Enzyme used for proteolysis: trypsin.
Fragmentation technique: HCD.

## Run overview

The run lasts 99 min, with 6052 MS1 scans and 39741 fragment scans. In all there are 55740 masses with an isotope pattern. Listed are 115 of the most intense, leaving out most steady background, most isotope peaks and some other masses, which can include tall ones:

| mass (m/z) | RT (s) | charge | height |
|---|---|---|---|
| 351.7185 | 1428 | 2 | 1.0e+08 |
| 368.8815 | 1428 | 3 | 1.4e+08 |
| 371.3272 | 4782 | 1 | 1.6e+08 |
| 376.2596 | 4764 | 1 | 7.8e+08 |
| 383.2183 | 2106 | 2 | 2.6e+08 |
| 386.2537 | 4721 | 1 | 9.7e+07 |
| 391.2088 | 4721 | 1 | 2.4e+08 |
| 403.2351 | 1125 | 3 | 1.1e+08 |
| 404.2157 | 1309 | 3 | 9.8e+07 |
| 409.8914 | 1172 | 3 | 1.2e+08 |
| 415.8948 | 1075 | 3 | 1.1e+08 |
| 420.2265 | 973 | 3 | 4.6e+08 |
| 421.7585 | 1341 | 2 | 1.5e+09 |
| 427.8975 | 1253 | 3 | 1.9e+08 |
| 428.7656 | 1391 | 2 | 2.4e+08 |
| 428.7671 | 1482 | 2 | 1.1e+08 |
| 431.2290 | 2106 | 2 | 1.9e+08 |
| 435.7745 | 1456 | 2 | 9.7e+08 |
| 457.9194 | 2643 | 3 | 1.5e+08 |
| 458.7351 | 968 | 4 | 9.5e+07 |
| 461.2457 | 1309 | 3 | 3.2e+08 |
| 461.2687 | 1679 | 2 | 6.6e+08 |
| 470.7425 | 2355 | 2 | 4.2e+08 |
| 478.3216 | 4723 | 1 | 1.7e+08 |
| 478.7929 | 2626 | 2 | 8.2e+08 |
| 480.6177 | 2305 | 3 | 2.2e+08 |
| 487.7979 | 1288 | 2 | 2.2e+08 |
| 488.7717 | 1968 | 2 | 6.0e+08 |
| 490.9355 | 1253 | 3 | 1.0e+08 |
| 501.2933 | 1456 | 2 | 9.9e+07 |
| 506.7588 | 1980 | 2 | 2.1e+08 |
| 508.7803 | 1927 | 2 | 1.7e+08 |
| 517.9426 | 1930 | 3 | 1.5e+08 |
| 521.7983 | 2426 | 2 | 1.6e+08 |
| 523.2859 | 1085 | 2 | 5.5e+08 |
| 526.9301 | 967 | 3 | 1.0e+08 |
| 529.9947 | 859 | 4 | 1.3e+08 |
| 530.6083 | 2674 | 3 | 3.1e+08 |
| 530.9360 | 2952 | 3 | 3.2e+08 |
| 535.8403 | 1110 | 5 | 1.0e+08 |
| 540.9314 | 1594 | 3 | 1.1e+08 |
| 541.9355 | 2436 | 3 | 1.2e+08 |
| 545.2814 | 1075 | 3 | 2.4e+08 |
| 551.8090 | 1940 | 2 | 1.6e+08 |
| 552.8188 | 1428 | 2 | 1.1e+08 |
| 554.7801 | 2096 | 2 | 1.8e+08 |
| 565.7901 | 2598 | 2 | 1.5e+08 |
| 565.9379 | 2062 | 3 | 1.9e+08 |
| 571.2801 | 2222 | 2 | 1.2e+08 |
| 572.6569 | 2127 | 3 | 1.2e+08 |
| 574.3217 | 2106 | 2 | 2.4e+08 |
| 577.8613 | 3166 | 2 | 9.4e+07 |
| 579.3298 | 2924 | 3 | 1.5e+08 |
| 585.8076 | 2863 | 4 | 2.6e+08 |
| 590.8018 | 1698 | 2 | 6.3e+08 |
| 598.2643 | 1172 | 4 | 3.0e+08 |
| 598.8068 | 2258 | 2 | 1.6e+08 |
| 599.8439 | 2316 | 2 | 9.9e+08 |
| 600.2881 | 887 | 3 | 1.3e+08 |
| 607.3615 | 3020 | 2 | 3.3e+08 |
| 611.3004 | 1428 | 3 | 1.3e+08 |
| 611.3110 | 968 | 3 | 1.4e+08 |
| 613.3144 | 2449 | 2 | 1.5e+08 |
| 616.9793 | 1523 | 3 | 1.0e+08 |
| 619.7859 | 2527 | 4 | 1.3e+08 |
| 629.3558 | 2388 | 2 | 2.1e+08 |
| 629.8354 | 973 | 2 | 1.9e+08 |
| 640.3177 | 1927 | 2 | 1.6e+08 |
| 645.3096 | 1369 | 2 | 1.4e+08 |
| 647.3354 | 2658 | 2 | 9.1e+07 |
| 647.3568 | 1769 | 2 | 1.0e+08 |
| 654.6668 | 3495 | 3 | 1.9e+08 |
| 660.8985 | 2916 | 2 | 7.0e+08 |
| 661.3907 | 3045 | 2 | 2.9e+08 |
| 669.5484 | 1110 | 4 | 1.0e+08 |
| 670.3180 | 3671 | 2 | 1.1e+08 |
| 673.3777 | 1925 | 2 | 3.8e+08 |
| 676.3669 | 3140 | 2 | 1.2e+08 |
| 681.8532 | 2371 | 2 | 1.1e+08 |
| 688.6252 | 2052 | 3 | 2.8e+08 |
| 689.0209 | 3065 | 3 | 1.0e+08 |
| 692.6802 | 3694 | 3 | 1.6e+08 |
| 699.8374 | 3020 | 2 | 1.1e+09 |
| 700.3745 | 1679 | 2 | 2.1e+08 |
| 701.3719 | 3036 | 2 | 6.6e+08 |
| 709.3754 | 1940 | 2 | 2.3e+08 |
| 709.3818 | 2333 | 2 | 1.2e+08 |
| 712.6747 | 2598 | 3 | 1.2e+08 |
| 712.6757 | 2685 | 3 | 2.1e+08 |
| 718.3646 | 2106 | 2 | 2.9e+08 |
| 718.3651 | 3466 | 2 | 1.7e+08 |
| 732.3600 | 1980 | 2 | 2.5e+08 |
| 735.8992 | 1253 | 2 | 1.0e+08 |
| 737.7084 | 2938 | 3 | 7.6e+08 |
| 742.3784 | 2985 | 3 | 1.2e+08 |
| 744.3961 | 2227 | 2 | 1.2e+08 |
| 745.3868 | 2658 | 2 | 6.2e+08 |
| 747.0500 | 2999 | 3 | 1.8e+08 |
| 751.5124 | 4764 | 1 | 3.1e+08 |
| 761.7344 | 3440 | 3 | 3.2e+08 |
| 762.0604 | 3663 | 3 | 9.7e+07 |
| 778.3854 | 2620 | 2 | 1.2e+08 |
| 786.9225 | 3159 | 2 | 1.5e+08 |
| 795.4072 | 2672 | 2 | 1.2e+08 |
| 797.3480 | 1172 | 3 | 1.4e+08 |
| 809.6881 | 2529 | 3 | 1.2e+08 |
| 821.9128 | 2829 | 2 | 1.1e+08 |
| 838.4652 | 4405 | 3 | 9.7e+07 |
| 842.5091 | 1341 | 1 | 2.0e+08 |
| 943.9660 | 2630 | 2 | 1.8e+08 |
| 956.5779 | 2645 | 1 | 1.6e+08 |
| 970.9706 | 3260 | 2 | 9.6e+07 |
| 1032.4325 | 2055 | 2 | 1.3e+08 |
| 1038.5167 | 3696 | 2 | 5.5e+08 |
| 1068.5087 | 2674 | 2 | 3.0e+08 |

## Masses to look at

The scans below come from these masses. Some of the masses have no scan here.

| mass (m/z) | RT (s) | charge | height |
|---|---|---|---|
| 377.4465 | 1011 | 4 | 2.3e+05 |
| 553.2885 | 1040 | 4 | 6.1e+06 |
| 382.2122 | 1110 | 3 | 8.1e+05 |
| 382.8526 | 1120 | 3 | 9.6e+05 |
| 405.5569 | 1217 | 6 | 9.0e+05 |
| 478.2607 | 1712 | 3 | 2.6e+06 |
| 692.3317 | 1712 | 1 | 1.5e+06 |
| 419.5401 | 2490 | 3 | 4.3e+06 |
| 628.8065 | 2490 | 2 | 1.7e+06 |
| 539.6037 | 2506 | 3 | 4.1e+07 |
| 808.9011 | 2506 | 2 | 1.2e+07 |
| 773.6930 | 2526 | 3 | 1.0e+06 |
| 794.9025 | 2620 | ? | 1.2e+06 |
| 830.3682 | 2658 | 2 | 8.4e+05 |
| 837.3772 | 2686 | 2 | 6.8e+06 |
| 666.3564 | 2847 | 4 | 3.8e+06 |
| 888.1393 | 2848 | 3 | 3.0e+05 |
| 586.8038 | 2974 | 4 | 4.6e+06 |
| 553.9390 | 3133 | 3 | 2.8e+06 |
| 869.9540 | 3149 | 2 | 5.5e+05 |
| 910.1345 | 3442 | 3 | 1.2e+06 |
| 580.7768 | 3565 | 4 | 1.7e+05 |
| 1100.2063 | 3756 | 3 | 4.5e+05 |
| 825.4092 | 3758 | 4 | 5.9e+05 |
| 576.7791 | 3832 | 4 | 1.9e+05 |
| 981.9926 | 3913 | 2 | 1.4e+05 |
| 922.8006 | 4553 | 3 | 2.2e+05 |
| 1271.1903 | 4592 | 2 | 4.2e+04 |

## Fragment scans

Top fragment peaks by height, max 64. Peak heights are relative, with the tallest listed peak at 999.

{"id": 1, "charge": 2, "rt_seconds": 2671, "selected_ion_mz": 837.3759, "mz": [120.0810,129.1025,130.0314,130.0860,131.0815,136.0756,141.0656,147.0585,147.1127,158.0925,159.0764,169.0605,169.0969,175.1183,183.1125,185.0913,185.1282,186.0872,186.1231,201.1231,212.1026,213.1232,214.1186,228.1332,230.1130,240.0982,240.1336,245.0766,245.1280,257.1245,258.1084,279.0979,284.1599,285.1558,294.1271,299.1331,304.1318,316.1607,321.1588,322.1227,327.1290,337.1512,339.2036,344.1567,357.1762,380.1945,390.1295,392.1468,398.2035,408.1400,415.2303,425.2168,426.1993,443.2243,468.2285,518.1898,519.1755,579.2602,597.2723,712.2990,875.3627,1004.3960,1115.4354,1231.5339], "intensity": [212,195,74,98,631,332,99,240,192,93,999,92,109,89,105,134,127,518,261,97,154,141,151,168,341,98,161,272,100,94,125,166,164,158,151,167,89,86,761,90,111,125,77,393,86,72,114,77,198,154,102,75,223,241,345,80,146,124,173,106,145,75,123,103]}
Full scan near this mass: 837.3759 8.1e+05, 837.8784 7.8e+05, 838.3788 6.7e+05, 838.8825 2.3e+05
Interpretation: SAANVVQEYDEFC(+71.04)K
Confidence: 90%
Marked peaks: {"147.1127": "y1", "321.1588": "y2", "468.2285": "y3", "597.2723": "y4", "712.2990": "y5", "875.3627": "y6", "1004.3960": "y7", "1231.5339": "y9", "159.0764": "b2", "230.1130": "b3", "344.1567": "b4", "443.2243": "b5", "129.1025": "y1-18", "130.0860": "y1-17", "304.1318": "y2-17", "579.2602": "y4-18", "1115.4354": "y8-17", "141.0656": "b2-18", "212.1026": "b3-18", "327.1290": "b4-17", "425.2168": "b5-18", "426.1993": "b5-17", "131.0815": "a2", "316.1607": "a4", "415.2303": "a5", "158.0925": "int. AN-28", "186.0872": "int. AN", "186.1231": "int. NV-28", "214.1186": "int. NV", "228.1332": "int. VQ", "240.0982": "int. QE-18", "245.0766": "int. DE", "257.1245": "int. AAN", "258.1084": "int. QE", "279.0979": "int. YD", "285.1558": "int. ANV", "294.1271": "int. FC(+71.04)-28", "322.1227": "int. FC(+71.04)", "357.1762": "int. VQE", "390.1295": "int. EYD-18", "392.1468": "int. DEF", "408.1400": "int. EYD", "120.0810": "Imm-F", "136.0756": "Imm-Y"}

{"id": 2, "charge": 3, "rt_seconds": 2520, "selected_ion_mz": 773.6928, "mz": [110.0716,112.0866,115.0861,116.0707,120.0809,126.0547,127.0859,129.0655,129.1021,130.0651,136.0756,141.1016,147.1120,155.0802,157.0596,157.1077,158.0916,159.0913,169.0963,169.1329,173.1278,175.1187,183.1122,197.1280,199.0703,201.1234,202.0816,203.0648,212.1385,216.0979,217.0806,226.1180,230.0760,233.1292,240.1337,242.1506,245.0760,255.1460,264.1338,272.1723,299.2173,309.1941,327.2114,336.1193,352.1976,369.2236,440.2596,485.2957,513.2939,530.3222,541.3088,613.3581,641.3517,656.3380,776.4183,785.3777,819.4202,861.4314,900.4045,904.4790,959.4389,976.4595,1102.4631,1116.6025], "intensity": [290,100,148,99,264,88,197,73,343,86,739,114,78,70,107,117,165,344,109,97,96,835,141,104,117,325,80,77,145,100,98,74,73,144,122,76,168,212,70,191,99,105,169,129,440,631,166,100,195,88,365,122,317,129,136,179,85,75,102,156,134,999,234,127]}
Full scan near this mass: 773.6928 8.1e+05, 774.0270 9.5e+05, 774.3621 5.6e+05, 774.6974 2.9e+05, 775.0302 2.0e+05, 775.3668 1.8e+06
Interpretation: RGIWQYGDIQSDDEDTAPPR
Confidence: 99%
Marked peaks: {"175.1187": "y1", "272.1723": "y2", "369.2236": "y3", "440.2596": "y4", "541.3088": "y5", "656.3380": "y6", "785.3777": "y7", "900.4045": "y8", "1102.4631": "y10", "327.2114": "b3", "513.2939": "b4", "641.3517": "b5", "861.4314": "b7", "976.4595": "b8", "157.1077": "y1-18", "158.0916": "y1-17", "255.1460": "y2-17", "352.1976": "y3-17", "959.4389": "b8-17", "299.2173": "a3", "485.2957": "a4", "613.3581": "a5", "141.1016": "int. AP-28", "169.0963": "int. AP", "199.0703": "int. DT-18", "203.0648": "int. SD", "216.0979": "int. QS", "217.0806": "int. DT", "242.1506": "int. IQ", "245.0760": "int. DE", "336.1193": "int. YGD", "112.0866": "Imm-R-17", "136.0756": "Imm-Y", "159.0913": "Imm-W"}

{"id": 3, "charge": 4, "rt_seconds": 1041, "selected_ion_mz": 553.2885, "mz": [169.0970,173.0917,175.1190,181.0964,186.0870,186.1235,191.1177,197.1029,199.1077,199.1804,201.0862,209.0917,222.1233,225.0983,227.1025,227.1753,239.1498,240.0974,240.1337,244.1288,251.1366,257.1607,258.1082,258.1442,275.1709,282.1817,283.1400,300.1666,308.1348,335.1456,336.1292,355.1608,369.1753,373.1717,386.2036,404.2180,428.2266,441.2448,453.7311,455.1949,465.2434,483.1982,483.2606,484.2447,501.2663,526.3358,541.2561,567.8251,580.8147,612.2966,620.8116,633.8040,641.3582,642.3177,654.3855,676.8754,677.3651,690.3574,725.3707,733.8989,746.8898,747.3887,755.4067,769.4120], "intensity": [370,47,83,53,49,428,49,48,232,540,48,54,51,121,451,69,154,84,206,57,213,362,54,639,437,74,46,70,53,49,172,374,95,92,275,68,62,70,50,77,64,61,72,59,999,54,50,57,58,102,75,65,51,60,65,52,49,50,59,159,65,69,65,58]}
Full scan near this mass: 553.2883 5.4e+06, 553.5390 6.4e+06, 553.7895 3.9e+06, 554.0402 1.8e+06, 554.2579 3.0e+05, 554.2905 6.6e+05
Interpretation: LIK(+100.02)NQKQSHFANAEPEQK
Confidence: 30%
Alternative assignments: LIKNQK(+100.02)QSHFANAEPEQK 5%
The fragments leave the site open.
Marked peaks (top candidate): {"275.1709": "y2", "404.2180": "y3", "501.2663": "y4", "251.1366": "y4^2+", "227.1753": "b2", "257.1607": "y2-18", "258.1442": "y2-17", "386.2036": "y3-18", "483.2606": "y4-18", "484.2447": "y4-17", "612.2966": "y5-18", "199.1804": "a2", "173.0917": "int. AE-28", "186.0870": "int. AN", "197.1029": "int. SH-28", "199.1077": "int. EP-28", "201.0862": "int. AE", "209.0917": "int. EP-18", "225.0983": "int. SH", "227.1025": "int. EP", "240.0974": "int. EQ-18", "258.1082": "int. EQ", "355.1608": "int. PEQ"}

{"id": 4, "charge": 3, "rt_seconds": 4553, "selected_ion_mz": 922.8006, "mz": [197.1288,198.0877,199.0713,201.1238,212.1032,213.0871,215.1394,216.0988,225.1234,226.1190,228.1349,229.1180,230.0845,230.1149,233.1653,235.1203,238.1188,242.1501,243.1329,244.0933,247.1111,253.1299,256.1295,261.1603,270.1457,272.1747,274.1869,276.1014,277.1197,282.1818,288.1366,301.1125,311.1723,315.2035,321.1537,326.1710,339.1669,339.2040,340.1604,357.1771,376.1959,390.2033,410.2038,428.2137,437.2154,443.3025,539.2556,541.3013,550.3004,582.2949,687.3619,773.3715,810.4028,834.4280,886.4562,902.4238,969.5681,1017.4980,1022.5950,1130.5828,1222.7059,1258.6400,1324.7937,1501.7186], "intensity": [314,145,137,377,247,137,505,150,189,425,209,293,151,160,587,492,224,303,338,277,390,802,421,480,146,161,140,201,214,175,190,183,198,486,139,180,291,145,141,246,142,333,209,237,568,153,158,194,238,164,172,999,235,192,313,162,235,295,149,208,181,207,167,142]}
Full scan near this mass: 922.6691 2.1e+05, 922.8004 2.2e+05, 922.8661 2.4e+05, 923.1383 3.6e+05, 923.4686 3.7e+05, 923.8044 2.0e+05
Interpretation: VM(+15.99)QTWLPASTALLEMMIFHLPSPH
Confidence: 85%
Marked peaks: {"253.1299": "y2", "340.1604": "y3", "437.2154": "y4", "550.3004": "y5", "687.3619": "y6", "834.4280": "y7", "247.1111": "b2", "235.1203": "y2-18", "311.1723": "b3-64"}

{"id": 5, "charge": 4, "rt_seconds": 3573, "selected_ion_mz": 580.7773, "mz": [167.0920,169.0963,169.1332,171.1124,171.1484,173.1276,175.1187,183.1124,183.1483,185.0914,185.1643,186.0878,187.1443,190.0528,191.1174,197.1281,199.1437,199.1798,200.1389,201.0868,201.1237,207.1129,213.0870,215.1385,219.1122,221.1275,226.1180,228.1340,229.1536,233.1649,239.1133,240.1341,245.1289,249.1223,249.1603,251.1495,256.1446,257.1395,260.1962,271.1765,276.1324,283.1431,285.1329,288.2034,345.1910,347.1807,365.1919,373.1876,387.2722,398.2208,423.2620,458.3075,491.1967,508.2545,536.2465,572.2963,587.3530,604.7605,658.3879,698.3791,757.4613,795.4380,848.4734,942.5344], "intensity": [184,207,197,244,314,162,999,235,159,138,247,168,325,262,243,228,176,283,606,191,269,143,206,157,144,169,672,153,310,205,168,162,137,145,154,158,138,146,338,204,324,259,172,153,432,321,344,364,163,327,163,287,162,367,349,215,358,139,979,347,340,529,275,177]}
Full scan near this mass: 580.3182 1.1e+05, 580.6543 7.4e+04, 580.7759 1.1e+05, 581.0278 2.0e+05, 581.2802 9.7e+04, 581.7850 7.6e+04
Interpretation: NIHFEWDHEM(+15.99)GIPGAFYIK
Confidence: 75%
Marked peaks: {"260.1962": "y2", "423.2620": "y3", "698.3791": "y6", "795.4380": "y7", "398.2208": "y7^2+", "228.1340": "b2", "365.1919": "b3", "604.7605": "b9^2+", "347.1807": "b3-18", "200.1389": "a2"}

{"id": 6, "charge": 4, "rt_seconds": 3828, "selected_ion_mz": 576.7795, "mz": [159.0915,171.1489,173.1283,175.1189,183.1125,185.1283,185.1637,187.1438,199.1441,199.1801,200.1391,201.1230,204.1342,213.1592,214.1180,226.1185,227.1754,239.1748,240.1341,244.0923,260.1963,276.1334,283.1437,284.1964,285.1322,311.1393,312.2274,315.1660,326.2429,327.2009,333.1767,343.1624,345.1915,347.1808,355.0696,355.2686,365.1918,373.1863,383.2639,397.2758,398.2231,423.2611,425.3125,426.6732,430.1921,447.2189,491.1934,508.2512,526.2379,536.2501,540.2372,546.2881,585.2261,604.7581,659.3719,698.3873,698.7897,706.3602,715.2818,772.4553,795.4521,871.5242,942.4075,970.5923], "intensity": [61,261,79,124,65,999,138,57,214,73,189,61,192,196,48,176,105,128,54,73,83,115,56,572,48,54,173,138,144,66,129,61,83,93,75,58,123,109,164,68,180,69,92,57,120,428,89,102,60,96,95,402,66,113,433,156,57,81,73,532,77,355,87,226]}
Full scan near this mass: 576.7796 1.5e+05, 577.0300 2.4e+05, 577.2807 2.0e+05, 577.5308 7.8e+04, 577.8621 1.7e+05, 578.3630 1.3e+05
Interpretation: NIHFEWDHEMGIPGAFYIK
Confidence: 95%
Marked peaks: {"260.1963": "y2", "423.2611": "y3", "698.3873": "y6", "398.2231": "y7^2+", "365.1918": "b3", "942.4075": "b7", "540.2372": "b8^2+", "604.7581": "b9^2+", "698.7897": "b11^2+", "347.1808": "b3-18", "200.1391": "a2", "159.0915": "Imm-W"}

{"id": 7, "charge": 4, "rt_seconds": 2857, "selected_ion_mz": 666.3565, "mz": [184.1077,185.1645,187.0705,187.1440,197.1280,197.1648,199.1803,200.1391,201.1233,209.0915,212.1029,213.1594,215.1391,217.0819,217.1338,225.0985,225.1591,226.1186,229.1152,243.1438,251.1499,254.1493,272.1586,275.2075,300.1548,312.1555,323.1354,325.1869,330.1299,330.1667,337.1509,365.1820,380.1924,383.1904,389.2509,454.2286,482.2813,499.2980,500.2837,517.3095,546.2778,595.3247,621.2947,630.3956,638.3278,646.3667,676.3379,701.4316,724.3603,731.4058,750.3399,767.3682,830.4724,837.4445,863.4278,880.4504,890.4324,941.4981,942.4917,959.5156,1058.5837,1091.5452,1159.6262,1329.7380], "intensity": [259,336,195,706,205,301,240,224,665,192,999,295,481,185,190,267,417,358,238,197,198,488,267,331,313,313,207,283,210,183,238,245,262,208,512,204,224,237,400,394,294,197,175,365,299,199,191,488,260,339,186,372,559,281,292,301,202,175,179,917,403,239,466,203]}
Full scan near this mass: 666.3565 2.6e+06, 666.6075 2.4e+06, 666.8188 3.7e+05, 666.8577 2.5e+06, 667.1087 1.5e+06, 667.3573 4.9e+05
Interpretation: ISK(+43.01)EHLEPNLEGLTVEEAIQNKK
Confidence: 60%
Alternative assignments: (+43.01)-ISKEHLEPNLEGLTVEEAIQNKK 20%
The fragments leave the site open.
Marked peaks (top candidate): {"275.2075": "y2", "389.2509": "y3", "517.3095": "y4", "630.3956": "y5", "701.4316": "y6", "830.4724": "y7", "959.5156": "y8", "1058.5837": "y9", "1159.6262": "y10", "1329.7380": "y12", "201.1233": "b2", "638.3278": "b5", "880.4504": "b7", "1091.5452": "b9", "546.2778": "b9^2+", "499.2980": "y4-18", "500.2837": "y4-17", "941.4981": "y8-18", "942.4917": "y8-17", "621.2947": "b5-17", "863.4278": "b7-17", "254.1493": "int. GLT-18", "272.1586": "int. GLT", "300.1548": "int. LEG", "312.1555": "int. TVE-18", "325.1869": "int. PNL", "330.1299": "int. EEA", "330.1667": "int. TVE", "380.1924": "int. EHL", "454.2286": "int. LEPN"}

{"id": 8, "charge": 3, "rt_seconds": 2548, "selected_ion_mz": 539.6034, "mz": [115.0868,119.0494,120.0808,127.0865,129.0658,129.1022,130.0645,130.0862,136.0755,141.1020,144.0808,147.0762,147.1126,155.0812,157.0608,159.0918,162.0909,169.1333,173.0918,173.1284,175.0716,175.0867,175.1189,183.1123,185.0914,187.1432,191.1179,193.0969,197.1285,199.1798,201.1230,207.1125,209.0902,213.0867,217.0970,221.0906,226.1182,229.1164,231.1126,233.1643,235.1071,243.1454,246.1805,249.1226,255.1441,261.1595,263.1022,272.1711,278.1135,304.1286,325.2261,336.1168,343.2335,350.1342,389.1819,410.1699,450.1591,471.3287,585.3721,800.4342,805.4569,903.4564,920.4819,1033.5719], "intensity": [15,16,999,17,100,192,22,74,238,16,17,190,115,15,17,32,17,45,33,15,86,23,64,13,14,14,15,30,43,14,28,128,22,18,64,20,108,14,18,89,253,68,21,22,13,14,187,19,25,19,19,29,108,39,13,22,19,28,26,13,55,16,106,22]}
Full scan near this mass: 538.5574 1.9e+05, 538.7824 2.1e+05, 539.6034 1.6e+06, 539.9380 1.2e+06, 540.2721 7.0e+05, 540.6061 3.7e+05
Interpretation: SSFDFIDGYNKPVK
Confidence: 99%
Marked peaks: {"147.1126": "y1", "246.1805": "y2", "343.2335": "y3", "471.3287": "y4", "585.3721": "y5", "805.4569": "y7", "920.4819": "y8", "1033.5719": "y9", "175.0716": "b2", "129.1022": "y1-18", "130.0862": "y1-17", "325.2261": "y3-18", "903.4564": "y8-17", "157.0608": "b2-18", "304.1286": "b3-18", "147.0762": "a2", "169.1333": "int. PV-28", "193.0969": "int. GY-28", "197.1285": "int. PV", "201.1230": "int. ID-28", "207.1125": "int. SF-28", "217.0970": "int. SF-18", "221.0906": "int. GY", "229.1164": "int. ID", "233.1643": "int. FI-28", "235.1071": "int. SF", "243.1454": "int. NK", "261.1595": "int. FI", "263.1022": "int. FD", "278.1135": "int. YN", "336.1168": "int. DGY", "350.1342": "int. SFD", "410.1699": "int. FDF", "450.1591": "int. DGYN", "120.0808": "Imm-F", "136.0755": "Imm-Y"}

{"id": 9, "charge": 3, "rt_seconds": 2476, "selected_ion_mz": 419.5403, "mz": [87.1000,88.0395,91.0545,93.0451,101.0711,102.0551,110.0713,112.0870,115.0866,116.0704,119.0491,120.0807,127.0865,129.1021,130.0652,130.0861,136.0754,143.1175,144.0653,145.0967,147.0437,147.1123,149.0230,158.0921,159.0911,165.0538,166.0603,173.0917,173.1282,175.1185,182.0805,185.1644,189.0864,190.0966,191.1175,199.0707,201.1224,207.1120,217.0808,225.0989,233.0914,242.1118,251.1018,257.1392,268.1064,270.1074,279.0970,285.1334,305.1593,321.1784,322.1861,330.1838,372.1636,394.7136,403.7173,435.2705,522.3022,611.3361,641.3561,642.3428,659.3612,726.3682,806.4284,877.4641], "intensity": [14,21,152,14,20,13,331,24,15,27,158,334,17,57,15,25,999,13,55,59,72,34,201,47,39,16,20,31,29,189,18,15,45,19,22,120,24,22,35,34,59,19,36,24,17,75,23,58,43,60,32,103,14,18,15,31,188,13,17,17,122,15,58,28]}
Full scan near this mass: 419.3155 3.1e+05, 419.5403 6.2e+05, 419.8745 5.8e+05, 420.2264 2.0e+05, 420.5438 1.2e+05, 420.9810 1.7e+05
Interpretation: YDTAFHSLFR
Confidence: 99%
Marked peaks: {"175.1185": "y1", "322.1861": "y2", "435.2705": "y3", "522.3022": "y4", "659.3612": "y5", "330.1838": "y5^2+", "806.4284": "y6", "403.7173": "y6^2+", "877.4641": "y7", "279.0970": "b2", "158.0921": "y1-17", "305.1593": "y2-17", "641.3561": "y5-18", "321.1784": "y5-18^2+", "394.7136": "y6-18^2+", "251.1018": "a2", "145.0967": "int. TA-28", "173.0917": "int. TA", "173.1282": "int. SL-28", "189.0864": "int. DT-28", "199.0707": "int. DT-18", "201.1224": "int. SL", "217.0808": "int. DT", "225.0989": "int. HS", "257.1392": "int. FH-28", "285.1334": "int. FH", "372.1636": "int. FHS", "88.0395": "Imm-D", "110.0713": "Imm-H", "112.0870": "Imm-R-17", "120.0807": "Imm-F", "136.0754": "Imm-Y"}

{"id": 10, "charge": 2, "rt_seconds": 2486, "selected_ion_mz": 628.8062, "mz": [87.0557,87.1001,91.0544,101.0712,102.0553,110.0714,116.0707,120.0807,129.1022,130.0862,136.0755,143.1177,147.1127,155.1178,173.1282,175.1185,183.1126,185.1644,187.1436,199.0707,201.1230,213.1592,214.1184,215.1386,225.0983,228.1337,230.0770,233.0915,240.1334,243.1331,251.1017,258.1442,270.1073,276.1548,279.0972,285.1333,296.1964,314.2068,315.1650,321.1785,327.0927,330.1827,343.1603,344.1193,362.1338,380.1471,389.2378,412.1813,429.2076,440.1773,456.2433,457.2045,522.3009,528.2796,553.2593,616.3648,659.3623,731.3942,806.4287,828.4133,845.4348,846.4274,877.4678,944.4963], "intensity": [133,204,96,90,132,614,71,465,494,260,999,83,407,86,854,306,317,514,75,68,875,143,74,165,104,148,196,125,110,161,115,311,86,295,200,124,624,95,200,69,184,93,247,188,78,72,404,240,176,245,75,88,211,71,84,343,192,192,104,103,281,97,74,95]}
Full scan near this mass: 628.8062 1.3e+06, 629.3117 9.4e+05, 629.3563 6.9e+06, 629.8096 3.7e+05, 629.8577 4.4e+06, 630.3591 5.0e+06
The same neutral mass as scan 9, in a different charge state and at about the same time. The peaks in common include that scan's b2, y1, y4, y5, y5^2+, y6 and y7.
Interpretation: YDTAFHSLFR
Confidence: 99%
Marked peaks: {"175.1185": "y1", "522.3009": "y4", "659.3623": "y5", "330.1827": "y5^2+", "806.4287": "y6", "877.4678": "y7", "279.0972": "b2", "380.1471": "b3", "321.1785": "y5-18^2+", "362.1338": "b3-18", "251.1017": "a2", "110.0714": "Imm-H", "120.0807": "Imm-F", "136.0755": "Imm-Y"}
Further peaks fit a co-eluting peptide: LSLVNDGGIIEK, 2+, precursor 629.36. Ions: y1 147.1127, b2 201.1230, y2 276.1548, b3 314.2068, y3 389.2378, y6 616.3648, y7 731.3942, y8 845.4348

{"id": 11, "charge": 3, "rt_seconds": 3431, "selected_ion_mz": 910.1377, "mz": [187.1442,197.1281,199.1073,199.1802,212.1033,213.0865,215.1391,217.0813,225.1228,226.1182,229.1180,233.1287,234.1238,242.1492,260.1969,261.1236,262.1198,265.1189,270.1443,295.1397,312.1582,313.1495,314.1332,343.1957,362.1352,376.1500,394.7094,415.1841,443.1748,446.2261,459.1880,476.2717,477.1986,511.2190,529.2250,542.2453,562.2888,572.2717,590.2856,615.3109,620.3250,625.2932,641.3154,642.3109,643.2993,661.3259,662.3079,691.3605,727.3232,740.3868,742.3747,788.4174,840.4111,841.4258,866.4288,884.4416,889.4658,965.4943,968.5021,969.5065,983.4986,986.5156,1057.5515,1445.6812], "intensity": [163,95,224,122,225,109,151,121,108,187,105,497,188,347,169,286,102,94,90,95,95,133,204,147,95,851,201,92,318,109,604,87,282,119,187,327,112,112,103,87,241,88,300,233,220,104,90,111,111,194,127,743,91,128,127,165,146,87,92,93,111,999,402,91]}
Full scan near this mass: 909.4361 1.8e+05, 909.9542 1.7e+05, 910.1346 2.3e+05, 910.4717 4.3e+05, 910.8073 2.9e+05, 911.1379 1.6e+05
Interpretation: IQTPTDEVVVPYDTLAPTPAGSSEIK
Confidence: 90%
Marked peaks: {"260.1969": "y2", "476.2717": "y4", "620.3250": "y6", "691.3605": "y7", "788.4174": "y8", "394.7094": "y8^2+", "889.4658": "y9", "986.5156": "y10", "1057.5515": "y11", "242.1492": "b2", "343.1957": "b3", "884.4416": "b8", "983.4986": "b9", "968.5021": "y10-18", "969.5065": "y10-17", "225.1228": "b2-17", "866.4288": "b8-18", "965.4943": "b9-18", "226.1182": "int. PAG", "270.1443": "int. APT", "313.1495": "int. PAGS", "314.1332": "int. PTD", "376.1500": "int. PYD", "415.1841": "int. TPTD", "443.1748": "int. PTDE", "477.1986": "int. PYDT", "529.2250": "int. PAGSSE", "542.2453": "int. PTDEV", "590.2856": "int. PYDTL", "641.3154": "int. PTDEVV"}

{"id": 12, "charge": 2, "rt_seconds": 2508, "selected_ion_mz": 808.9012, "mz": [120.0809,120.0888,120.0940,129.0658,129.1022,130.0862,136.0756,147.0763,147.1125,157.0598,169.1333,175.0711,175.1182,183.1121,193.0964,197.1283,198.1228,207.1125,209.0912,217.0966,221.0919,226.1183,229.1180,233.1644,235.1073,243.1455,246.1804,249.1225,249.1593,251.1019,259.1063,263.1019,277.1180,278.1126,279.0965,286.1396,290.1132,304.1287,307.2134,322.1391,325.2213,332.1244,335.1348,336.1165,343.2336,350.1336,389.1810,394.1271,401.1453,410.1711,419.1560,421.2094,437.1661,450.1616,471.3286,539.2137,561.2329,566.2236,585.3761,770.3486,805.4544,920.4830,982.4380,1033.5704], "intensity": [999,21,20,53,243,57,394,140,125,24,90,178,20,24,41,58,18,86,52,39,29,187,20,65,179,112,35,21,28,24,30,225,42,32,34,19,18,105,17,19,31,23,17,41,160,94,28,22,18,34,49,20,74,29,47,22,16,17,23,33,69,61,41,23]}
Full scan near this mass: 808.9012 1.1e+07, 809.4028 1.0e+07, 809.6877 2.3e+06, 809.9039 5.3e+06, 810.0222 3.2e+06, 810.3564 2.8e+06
Same neutral mass as scan 8, in a different charge state. The peaks in common include that scan's y1, y2, y3, y4, y5, y7, y8 and y9.
Interpretation: SSFDFIDGYNKPVK
Confidence: 99%
Marked peaks: {"147.1125": "y1", "246.1804": "y2", "343.2336": "y3", "471.3286": "y4", "585.3761": "y5", "805.4544": "y7", "920.4830": "y8", "1033.5704": "y9", "175.0711": "b2", "322.1391": "b3", "437.1661": "b4", "129.1022": "y1-18", "130.0862": "y1-17", "325.2213": "y3-18", "157.0598": "b2-18", "304.1287": "b3-18", "419.1560": "b4-18", "566.2236": "b5-18", "147.0763": "a2", "169.1333": "int. PV-28", "193.0964": "int. GY-28", "197.1283": "int. PV", "207.1125": "int. SF-28", "217.0966": "int. SF-18", "221.0919": "int. GY", "229.1180": "int. ID", "235.1073": "int. SF", "243.1455": "int. NK", "263.1019": "int. FD", "278.1126": "int. YN", "286.1396": "int. IDG", "332.1244": "int. SFD-18", "335.1348": "int. GYN", "336.1165": "int. DGY", "350.1336": "int. SFD", "410.1711": "int. FDF", "450.1616": "int. DGYN", "120.0809": "Imm-F", "136.0756": "Imm-Y"}

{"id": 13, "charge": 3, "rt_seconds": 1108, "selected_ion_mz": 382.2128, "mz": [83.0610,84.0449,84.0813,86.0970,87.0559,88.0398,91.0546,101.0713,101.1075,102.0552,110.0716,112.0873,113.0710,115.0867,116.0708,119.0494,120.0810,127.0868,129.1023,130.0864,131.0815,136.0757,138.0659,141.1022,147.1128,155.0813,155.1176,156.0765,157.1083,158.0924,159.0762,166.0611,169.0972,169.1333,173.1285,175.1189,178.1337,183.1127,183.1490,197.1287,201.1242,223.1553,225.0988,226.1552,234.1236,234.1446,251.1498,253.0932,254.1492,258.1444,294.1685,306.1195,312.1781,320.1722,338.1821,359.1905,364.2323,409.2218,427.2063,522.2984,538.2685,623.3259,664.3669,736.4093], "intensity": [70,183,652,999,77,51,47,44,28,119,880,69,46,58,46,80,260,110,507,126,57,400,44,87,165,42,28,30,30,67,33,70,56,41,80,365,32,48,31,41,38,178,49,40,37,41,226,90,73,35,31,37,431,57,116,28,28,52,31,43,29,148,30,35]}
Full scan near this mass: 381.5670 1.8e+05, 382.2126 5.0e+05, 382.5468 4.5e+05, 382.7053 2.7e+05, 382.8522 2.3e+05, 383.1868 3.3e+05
Interpretation: ASIHLPVDHR
Confidence: 98%
Marked peaks: {"175.1189": "y1", "312.1781": "y2", "427.2063": "y3", "623.3259": "y5", "736.4093": "y6", "159.0762": "b2", "409.2218": "b4", "522.2984": "b5", "157.1083": "y1-18", "158.0924": "y1-17", "294.1685": "y2-18", "254.1492": "b3-18", "131.0815": "a2", "320.1722": "int. SIH-18", "338.1821": "int. SIH", "364.2323": "int. IHL", "86.0970": "Imm-L/I", "88.0398": "Imm-D", "110.0716": "Imm-H", "112.0873": "Imm-R-17"}

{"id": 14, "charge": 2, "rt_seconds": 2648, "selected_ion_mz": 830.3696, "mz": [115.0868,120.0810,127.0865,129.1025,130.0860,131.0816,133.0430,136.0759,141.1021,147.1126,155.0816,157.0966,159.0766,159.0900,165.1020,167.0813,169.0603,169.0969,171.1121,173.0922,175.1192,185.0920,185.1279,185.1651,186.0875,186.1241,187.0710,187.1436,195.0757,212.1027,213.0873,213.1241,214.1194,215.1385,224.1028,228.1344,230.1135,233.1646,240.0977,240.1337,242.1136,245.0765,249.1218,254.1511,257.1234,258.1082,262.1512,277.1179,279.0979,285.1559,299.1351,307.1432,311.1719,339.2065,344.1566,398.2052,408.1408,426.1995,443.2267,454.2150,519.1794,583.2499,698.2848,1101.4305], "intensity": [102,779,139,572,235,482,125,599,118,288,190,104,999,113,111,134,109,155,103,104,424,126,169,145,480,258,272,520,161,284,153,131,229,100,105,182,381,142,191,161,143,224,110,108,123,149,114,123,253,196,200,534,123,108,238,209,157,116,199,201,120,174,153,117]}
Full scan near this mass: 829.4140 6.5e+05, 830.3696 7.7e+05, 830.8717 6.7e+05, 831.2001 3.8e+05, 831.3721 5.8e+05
Compared with scan 1, the neutral mass is about 14.01 Da lighter. Shared peaks include that scan's b2, b3, b4, b5 and y1. Shifted by that mass: scan 1's y2 to 307.1432, y3 to 454.2150, y4 to 583.2499, y5 to 698.2848.
Interpretation: SAANVVQEYDEFC(+57.02)K
Confidence: 99%
Marked peaks: {"147.1126": "y1", "307.1432": "y2", "454.2150": "y3", "583.2499": "y4", "698.2848": "y5", "159.0766": "b2", "230.1135": "b3", "344.1566": "b4", "443.2267": "b5", "129.1025": "y1-18", "130.0860": "y1-17", "1101.4305": "y8-17", "212.1027": "b3-18", "426.1995": "b5-17", "131.0816": "a2", "186.0875": "int. AN", "186.1241": "int. NV-28", "214.1194": "int. NV", "228.1344": "int. VQ", "240.0977": "int. QE-18", "245.0765": "int. DE", "249.1218": "int. EF-28", "257.1234": "int. AAN", "258.1082": "int. QE", "277.1179": "int. EF", "279.0979": "int. YD", "285.1559": "int. ANV", "408.1408": "int. EYD", "120.0810": "Imm-F", "133.0430": "Imm-C(cam)", "136.0759": "Imm-Y"}

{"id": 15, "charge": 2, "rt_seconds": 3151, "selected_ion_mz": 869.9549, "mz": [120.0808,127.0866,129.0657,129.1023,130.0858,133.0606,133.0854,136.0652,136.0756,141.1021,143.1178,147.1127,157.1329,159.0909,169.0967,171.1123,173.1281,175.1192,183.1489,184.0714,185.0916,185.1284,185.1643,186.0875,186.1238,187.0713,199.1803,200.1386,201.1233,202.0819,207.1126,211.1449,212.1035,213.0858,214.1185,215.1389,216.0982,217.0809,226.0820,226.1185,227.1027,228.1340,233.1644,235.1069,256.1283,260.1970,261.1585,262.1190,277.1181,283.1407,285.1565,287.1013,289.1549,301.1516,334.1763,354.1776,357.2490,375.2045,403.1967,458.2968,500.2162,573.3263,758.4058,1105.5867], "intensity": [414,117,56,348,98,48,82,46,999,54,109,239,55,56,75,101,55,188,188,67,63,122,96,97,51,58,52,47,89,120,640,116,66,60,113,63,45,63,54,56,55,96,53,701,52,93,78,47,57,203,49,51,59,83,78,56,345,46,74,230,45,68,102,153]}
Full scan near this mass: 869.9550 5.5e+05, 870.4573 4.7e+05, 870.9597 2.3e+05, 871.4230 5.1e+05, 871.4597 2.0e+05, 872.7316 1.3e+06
Interpretation: YAVNSVSFINADTPLK
Confidence: 99%
Marked peaks: {"147.1127": "y1", "260.1970": "y2", "357.2490": "y3", "458.2968": "y4", "573.3263": "y5", "758.4058": "y7", "1105.5867": "y10", "235.1069": "b2", "334.1763": "b3", "129.1023": "y1-18", "130.0858": "y1-17", "207.1126": "a2", "143.1178": "int. AV-28", "171.1123": "int. AV", "183.1489": "int. PL-28", "184.0714": "int. NS-18", "186.0875": "int. NA", "186.1238": "int. VN-28", "187.0713": "int. AD", "200.1386": "int. IN-28", "202.0819": "int. NS", "211.1449": "int. PL", "214.1185": "int. VN", "217.0809": "int. DT", "228.1340": "int. IN", "233.1644": "int. FI-28", "261.1585": "int. FI", "283.1407": "int. VNS-18", "285.1565": "int. AVN", "301.1516": "int. VNS", "375.2045": "int. FIN", "120.0808": "Imm-F", "136.0756": "Imm-Y"}

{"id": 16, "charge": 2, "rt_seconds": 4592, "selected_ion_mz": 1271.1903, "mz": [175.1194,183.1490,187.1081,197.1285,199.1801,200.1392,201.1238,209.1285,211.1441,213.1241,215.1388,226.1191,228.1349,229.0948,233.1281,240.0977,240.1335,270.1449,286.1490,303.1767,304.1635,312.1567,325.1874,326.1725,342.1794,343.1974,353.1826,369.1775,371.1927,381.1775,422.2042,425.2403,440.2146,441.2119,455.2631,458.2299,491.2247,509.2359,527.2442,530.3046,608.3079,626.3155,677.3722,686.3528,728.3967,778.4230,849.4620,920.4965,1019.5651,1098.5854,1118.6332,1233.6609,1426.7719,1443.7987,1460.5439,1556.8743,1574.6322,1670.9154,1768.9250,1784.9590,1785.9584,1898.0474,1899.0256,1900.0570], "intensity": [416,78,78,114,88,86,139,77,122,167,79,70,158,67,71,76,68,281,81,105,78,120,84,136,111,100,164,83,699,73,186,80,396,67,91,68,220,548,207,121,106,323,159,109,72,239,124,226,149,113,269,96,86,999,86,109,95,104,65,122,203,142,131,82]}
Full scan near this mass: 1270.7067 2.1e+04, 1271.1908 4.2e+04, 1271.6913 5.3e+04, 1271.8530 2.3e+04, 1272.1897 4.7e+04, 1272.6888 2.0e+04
Interpretation: (+27.99)-LAGTSSVINNLPLDVVAATFNLQR
Confidence: 90%
Marked peaks: {"175.1194": "y1", "303.1767": "y2", "530.3046": "y4", "677.3722": "y5", "778.4230": "y6", "849.4620": "y7", "920.4965": "y8", "1019.5651": "y9", "1118.6332": "y10", "1233.6609": "y11", "1443.7987": "y13", "1556.8743": "y14", "1670.9154": "y15", "1784.9590": "y16", "1898.0474": "y17", "213.1241": "b2", "270.1449": "b3", "371.1927": "b4", "458.2299": "b5", "1098.5854": "b11", "286.1490": "y2-17", "1426.7719": "y13-17", "353.1826": "b4-18", "440.2146": "b5-18", "527.2442": "b6-18", "626.3155": "b7-18", "343.1974": "a4", "183.1490": "int. LP-28", "187.1081": "int. SV", "200.1392": "int. IN-28", "211.1441": "int. LP", "228.1349": "int. IN", "229.0948": "int. NN", "325.1874": "int. NLP", "326.1725": "int. PLD", "342.1794": "int. INN", "425.2403": "int. PLDV", "455.2631": "int. INNL", "1785.9584": "y16 13C"}

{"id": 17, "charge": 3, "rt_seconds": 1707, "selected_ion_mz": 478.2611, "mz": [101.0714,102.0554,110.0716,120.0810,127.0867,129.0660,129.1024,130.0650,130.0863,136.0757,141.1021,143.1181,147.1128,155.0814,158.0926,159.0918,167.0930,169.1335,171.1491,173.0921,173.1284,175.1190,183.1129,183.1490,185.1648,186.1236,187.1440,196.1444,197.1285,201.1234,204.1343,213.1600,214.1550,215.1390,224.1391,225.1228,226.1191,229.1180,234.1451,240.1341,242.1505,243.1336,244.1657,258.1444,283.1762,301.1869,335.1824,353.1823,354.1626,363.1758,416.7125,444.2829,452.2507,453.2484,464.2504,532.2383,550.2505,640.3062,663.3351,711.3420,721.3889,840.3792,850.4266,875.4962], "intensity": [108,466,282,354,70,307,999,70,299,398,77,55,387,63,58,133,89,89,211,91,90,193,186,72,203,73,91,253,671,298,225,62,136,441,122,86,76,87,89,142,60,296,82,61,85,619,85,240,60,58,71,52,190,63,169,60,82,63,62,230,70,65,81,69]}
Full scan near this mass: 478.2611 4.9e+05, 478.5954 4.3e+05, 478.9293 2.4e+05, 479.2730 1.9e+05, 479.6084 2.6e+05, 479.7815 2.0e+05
Interpretation: QIEVLEEKYPGK
Confidence: 99%
Marked peaks: {"147.1128": "y1", "204.1343": "y2", "301.1869": "y3", "464.2504": "y4", "721.3889": "y6", "850.4266": "y7", "242.1505": "b2", "129.1024": "y1-18", "130.0863": "y1-17", "186.1236": "y2-18", "283.1762": "y3-18", "416.7125": "y7-18^2+", "224.1391": "b2-18", "225.1228": "b2-17", "353.1823": "b3-18", "354.1626": "b3-17", "452.2507": "b4-18", "101.0714": "a1", "214.1550": "a2", "550.2505": "int. EEKY", "102.0554": "Imm-E", "136.0757": "Imm-Y"}

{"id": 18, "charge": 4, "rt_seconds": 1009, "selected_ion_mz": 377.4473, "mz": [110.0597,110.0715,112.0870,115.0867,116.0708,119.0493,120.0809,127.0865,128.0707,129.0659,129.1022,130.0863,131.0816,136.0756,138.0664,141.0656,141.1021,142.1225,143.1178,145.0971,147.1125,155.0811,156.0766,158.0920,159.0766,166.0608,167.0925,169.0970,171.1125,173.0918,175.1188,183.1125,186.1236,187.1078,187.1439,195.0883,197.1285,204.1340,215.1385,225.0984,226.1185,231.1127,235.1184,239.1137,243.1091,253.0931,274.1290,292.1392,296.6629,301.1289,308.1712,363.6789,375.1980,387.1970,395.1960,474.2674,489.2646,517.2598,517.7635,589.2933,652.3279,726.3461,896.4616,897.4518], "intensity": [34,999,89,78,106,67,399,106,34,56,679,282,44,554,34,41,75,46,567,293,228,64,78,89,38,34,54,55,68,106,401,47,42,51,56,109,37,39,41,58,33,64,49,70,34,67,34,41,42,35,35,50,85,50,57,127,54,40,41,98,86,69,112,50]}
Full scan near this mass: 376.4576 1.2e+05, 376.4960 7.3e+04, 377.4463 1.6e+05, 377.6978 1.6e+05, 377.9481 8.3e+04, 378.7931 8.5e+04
Interpretation: ITASTHGLHDVAER
Confidence: 99%
Marked peaks: {"175.1188": "y1", "375.1980": "y3", "474.2674": "y4", "589.2933": "y5", "726.3461": "y6", "363.6789": "y6^2+", "896.4616": "y8", "215.1385": "b2", "517.2598": "b10^2+", "158.0920": "y1-17", "197.1285": "b2-18", "187.1439": "a2", "308.1712": "int. HGL", "110.0715": "Imm-H", "112.0870": "Imm-R-17", "517.7635": "b10^2+ 13C"}

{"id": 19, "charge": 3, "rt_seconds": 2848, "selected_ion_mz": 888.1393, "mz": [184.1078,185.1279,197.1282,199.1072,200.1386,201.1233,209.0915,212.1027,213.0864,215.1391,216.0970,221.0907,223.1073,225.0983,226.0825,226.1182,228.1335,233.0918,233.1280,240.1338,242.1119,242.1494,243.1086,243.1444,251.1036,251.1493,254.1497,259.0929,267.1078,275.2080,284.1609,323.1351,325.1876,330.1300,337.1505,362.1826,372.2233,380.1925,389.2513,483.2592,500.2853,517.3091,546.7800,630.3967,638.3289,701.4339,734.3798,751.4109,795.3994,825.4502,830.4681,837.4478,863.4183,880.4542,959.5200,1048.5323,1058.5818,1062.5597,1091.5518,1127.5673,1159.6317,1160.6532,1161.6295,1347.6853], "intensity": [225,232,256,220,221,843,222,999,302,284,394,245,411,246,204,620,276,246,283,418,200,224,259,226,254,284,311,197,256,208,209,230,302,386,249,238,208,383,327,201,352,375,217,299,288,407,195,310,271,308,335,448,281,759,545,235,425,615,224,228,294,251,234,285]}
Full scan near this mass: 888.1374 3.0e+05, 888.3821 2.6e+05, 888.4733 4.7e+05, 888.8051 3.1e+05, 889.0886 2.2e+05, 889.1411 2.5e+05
Interpretation: ISK(+43.01)EHLEPNLEGLTVEEAIQNKK
Confidence: 85%
Marked peaks: {"275.2080": "y2", "389.2513": "y3", "517.3091": "y4", "630.3967": "y5", "701.4339": "y6", "830.4681": "y7", "959.5200": "y8", "1058.5818": "y9", "1159.6317": "y10", "201.1233": "b2", "372.2233": "b3", "638.3289": "b5", "751.4109": "b6", "880.4542": "b7", "1091.5518": "b9", "500.2853": "y4-17", "483.2592": "b4-18", "734.3798": "b6-17", "863.4183": "b7-17", "325.1876": "int. PNL", "330.1300": "int. EEA", "362.1826": "int. EHL-18", "380.1925": "int. EHL"}

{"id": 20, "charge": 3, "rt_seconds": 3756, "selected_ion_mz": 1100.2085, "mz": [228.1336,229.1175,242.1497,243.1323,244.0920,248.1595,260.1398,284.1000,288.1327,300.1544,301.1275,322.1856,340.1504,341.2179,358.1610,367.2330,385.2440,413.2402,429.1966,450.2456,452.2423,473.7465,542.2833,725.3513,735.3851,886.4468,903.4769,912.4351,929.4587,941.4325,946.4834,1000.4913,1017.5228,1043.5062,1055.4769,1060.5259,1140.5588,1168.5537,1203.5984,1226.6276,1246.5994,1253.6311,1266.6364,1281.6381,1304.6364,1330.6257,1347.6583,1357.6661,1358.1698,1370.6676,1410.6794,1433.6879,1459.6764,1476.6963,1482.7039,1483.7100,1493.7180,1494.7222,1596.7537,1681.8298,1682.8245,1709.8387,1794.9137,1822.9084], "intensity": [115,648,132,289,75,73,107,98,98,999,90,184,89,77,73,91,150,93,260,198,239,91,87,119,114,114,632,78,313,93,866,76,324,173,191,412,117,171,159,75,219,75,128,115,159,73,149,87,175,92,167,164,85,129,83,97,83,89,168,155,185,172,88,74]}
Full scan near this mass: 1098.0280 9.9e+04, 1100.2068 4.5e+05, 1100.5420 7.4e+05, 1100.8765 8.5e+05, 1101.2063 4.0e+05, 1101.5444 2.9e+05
Interpretation: LDALEPDNRIESEGGLIETWNPNNK(+43.01)QFR
Confidence: 90%
Marked peaks: {"322.1856": "y2", "450.2456": "y3", "735.3851": "y5", "946.4834": "y7", "473.7465": "y7^2+", "1060.5259": "y8", "1246.5994": "y9", "1347.6583": "y10", "1476.6963": "y11", "1330.6257": "y22^2+", "1000.4913": "y25^3+", "229.1175": "b2", "300.1544": "b3", "413.2402": "b4", "542.2833": "b5", "1266.6364": "b11", "1482.7039": "b13", "1596.7537": "b15", "1709.8387": "b16", "1822.9084": "b17", "929.4587": "y7-17", "1043.5062": "y8-17", "1459.6764": "y11-17", "1370.6676": "y23-17^2+", "1168.5537": "b21-17^2+", "385.2440": "a4", "1681.8298": "a16", "1794.9137": "a17", "228.1336": "int. GGL", "243.1323": "int. LE", "244.0920": "int. EGG", "260.1398": "int. TW-28", "288.1327": "int. TW", "301.1275": "int. WN", "341.2179": "int. GGLI", "429.1966": "int. DALE", "725.3513": "int. PDNRIE", "1483.7100": "b13 13C", "1682.8245": "a16 13C"}

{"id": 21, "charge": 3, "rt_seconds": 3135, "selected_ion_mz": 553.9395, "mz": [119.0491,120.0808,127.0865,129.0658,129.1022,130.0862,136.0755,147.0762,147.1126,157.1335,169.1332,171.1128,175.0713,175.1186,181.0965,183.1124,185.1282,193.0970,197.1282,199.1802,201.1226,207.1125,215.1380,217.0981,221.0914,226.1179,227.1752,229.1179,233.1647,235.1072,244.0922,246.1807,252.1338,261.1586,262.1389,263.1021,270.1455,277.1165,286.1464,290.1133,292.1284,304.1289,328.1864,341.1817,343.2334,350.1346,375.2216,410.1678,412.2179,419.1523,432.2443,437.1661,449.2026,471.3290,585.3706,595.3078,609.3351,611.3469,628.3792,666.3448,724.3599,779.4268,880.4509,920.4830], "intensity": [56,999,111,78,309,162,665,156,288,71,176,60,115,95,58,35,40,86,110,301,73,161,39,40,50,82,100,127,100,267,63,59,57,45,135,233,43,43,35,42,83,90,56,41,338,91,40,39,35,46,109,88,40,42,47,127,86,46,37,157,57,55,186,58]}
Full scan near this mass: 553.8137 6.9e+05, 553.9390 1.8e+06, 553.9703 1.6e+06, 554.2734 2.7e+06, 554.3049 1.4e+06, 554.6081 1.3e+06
Interpretation: not identified

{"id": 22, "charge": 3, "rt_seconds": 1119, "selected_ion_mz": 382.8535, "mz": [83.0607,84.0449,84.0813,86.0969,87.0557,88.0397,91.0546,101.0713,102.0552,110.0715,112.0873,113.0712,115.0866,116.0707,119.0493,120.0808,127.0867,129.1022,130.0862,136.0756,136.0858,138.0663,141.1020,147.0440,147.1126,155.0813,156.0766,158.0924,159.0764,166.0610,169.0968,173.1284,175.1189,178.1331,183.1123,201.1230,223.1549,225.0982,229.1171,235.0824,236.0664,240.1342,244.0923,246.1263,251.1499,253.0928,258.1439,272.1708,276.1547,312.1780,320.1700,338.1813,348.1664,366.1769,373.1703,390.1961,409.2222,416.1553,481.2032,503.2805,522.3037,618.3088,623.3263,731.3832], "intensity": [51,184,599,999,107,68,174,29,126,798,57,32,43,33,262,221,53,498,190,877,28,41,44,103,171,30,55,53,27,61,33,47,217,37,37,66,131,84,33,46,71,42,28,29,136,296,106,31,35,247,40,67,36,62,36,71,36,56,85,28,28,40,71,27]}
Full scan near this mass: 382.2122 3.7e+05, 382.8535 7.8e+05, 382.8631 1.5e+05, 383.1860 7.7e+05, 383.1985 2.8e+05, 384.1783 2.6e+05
Interpretation: YDHIDINEK
Confidence: 99%
Marked peaks: {"147.1126": "y1", "276.1547": "y2", "390.1961": "y3", "503.2805": "y4", "618.3088": "y5", "731.3832": "y6", "416.1553": "b3", "129.1022": "y1-18", "130.0862": "y1-17", "258.1439": "y2-18", "373.1703": "y3-17", "201.1230": "int. ID-28", "223.1549": "int. HI-28", "225.0982": "int. DH-28", "229.1171": "int. ID", "244.0923": "int. NE", "251.1499": "int. HI", "253.0928": "int. DH", "366.1769": "int. DHI", "481.2032": "int. DHID", "84.0449": "Imm-E-18", "84.0813": "Imm-K-17", "86.0969": "Imm-L/I", "87.0557": "Imm-N", "88.0397": "Imm-D", "102.0552": "Imm-E", "110.0715": "Imm-H", "136.0756": "Imm-Y"}

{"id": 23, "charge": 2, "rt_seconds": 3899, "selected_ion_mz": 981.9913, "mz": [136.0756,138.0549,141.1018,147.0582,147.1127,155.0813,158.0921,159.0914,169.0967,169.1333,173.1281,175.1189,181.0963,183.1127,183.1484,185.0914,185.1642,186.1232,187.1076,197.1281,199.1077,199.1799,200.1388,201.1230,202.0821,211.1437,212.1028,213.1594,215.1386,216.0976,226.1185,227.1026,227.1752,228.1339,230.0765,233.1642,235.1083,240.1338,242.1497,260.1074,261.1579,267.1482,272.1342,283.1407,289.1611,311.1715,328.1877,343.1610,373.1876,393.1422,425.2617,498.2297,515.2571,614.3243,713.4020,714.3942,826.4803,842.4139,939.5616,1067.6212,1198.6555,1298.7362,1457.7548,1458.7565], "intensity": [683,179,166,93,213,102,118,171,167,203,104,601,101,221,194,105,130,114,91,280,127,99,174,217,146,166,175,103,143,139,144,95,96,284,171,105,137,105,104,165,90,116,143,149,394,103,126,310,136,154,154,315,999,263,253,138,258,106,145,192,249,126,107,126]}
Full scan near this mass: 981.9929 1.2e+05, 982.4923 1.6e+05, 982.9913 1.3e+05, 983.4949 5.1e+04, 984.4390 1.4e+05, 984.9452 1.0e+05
Interpretation: INDYC(+57.02)VMQLIVVPENR
Confidence: 50%
Alternative assignments: LNDYC(+57.02)VMQLIVVPENR 50%
The I/L forms fit the peaks equally well.
Marked peaks (top candidate): {"175.1189": "y1", "289.1611": "y2", "515.2571": "y4", "614.3243": "y5", "826.4803": "y7", "939.5616": "y8", "1067.6212": "y9", "1198.6555": "y10", "1457.7548": "y12", "228.1339": "b2", "343.1610": "b3", "158.0921": "y1-17", "272.1342": "y2-17", "498.2297": "y4-17", "200.1388": "a2", "169.1333": "int. VP-28", "185.1642": "int. IV-28", "197.1281": "int. VP", "199.1077": "int. PE-28", "199.1799": "int. LI-28", "202.0821": "int. ND-28", "213.1594": "int. IV", "227.1026": "int. PE", "227.1752": "int. LI", "230.0765": "int. ND", "242.1497": "int. QL", "260.1074": "int. C(+57.02)V", "373.1876": "int. MQL", "393.1422": "int. NDY", "136.0756": "Imm-Y", "1458.7565": "y12 13C"}

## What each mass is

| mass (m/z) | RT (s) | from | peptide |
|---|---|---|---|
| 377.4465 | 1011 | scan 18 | ITASTHGLHDVAER |
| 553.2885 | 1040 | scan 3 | LIK(+100.02)NQKQSHFANAEPEQK (only a guess) |
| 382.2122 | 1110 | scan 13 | ASIHLPVDHR |
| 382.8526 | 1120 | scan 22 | YDHIDINEK |
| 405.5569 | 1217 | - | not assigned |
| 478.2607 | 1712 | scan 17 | QIEVLEEKYPGK |
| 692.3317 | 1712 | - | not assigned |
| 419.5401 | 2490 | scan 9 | YDTAFHSLFR |
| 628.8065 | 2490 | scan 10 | YDTAFHSLFR |
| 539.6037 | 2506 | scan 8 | SSFDFIDGYNKPVK |
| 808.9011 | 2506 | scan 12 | SSFDFIDGYNKPVK |
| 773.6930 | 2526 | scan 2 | RGIWQYGDIQSDDEDTAPPR |
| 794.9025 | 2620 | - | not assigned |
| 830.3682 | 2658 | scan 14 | SAANVVQEYDEFC(+57.02)K |
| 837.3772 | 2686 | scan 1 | SAANVVQEYDEFC(+71.04)K |
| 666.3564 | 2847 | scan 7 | ISK(+43.01)EHLEPNLEGLTVEEAIQNKK (site uncertain) |
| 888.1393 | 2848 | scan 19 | ISK(+43.01)EHLEPNLEGLTVEEAIQNKK |
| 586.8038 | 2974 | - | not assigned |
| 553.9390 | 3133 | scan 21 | not assigned |
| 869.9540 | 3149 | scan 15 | YAVNSVSFINADTPLK |
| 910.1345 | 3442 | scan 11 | IQTPTDEVVVPYDTLAPTPAGSSEIK |
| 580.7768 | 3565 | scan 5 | NIHFEWDHEM(+15.99)GIPGAFYIK (uncertain) |
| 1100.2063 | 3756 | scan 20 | LDALEPDNRIESEGGLIETWNPNNK(+43.01)QFR |
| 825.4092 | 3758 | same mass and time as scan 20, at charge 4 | LDALEPDNRIESEGGLIETWNPNNK(+43.01)QFR |
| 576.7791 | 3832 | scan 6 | NIHFEWDHEMGIPGAFYIK |
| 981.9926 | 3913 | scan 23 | INDYC(+57.02)VMQLIVVPENR (I or L uncertain) |
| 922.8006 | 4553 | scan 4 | VM(+15.99)QTWLPASTALLEMMIFHLPSPH |
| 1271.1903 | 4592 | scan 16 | (+27.99)-LAGTSSVINNLPLDVVAATFNLQR |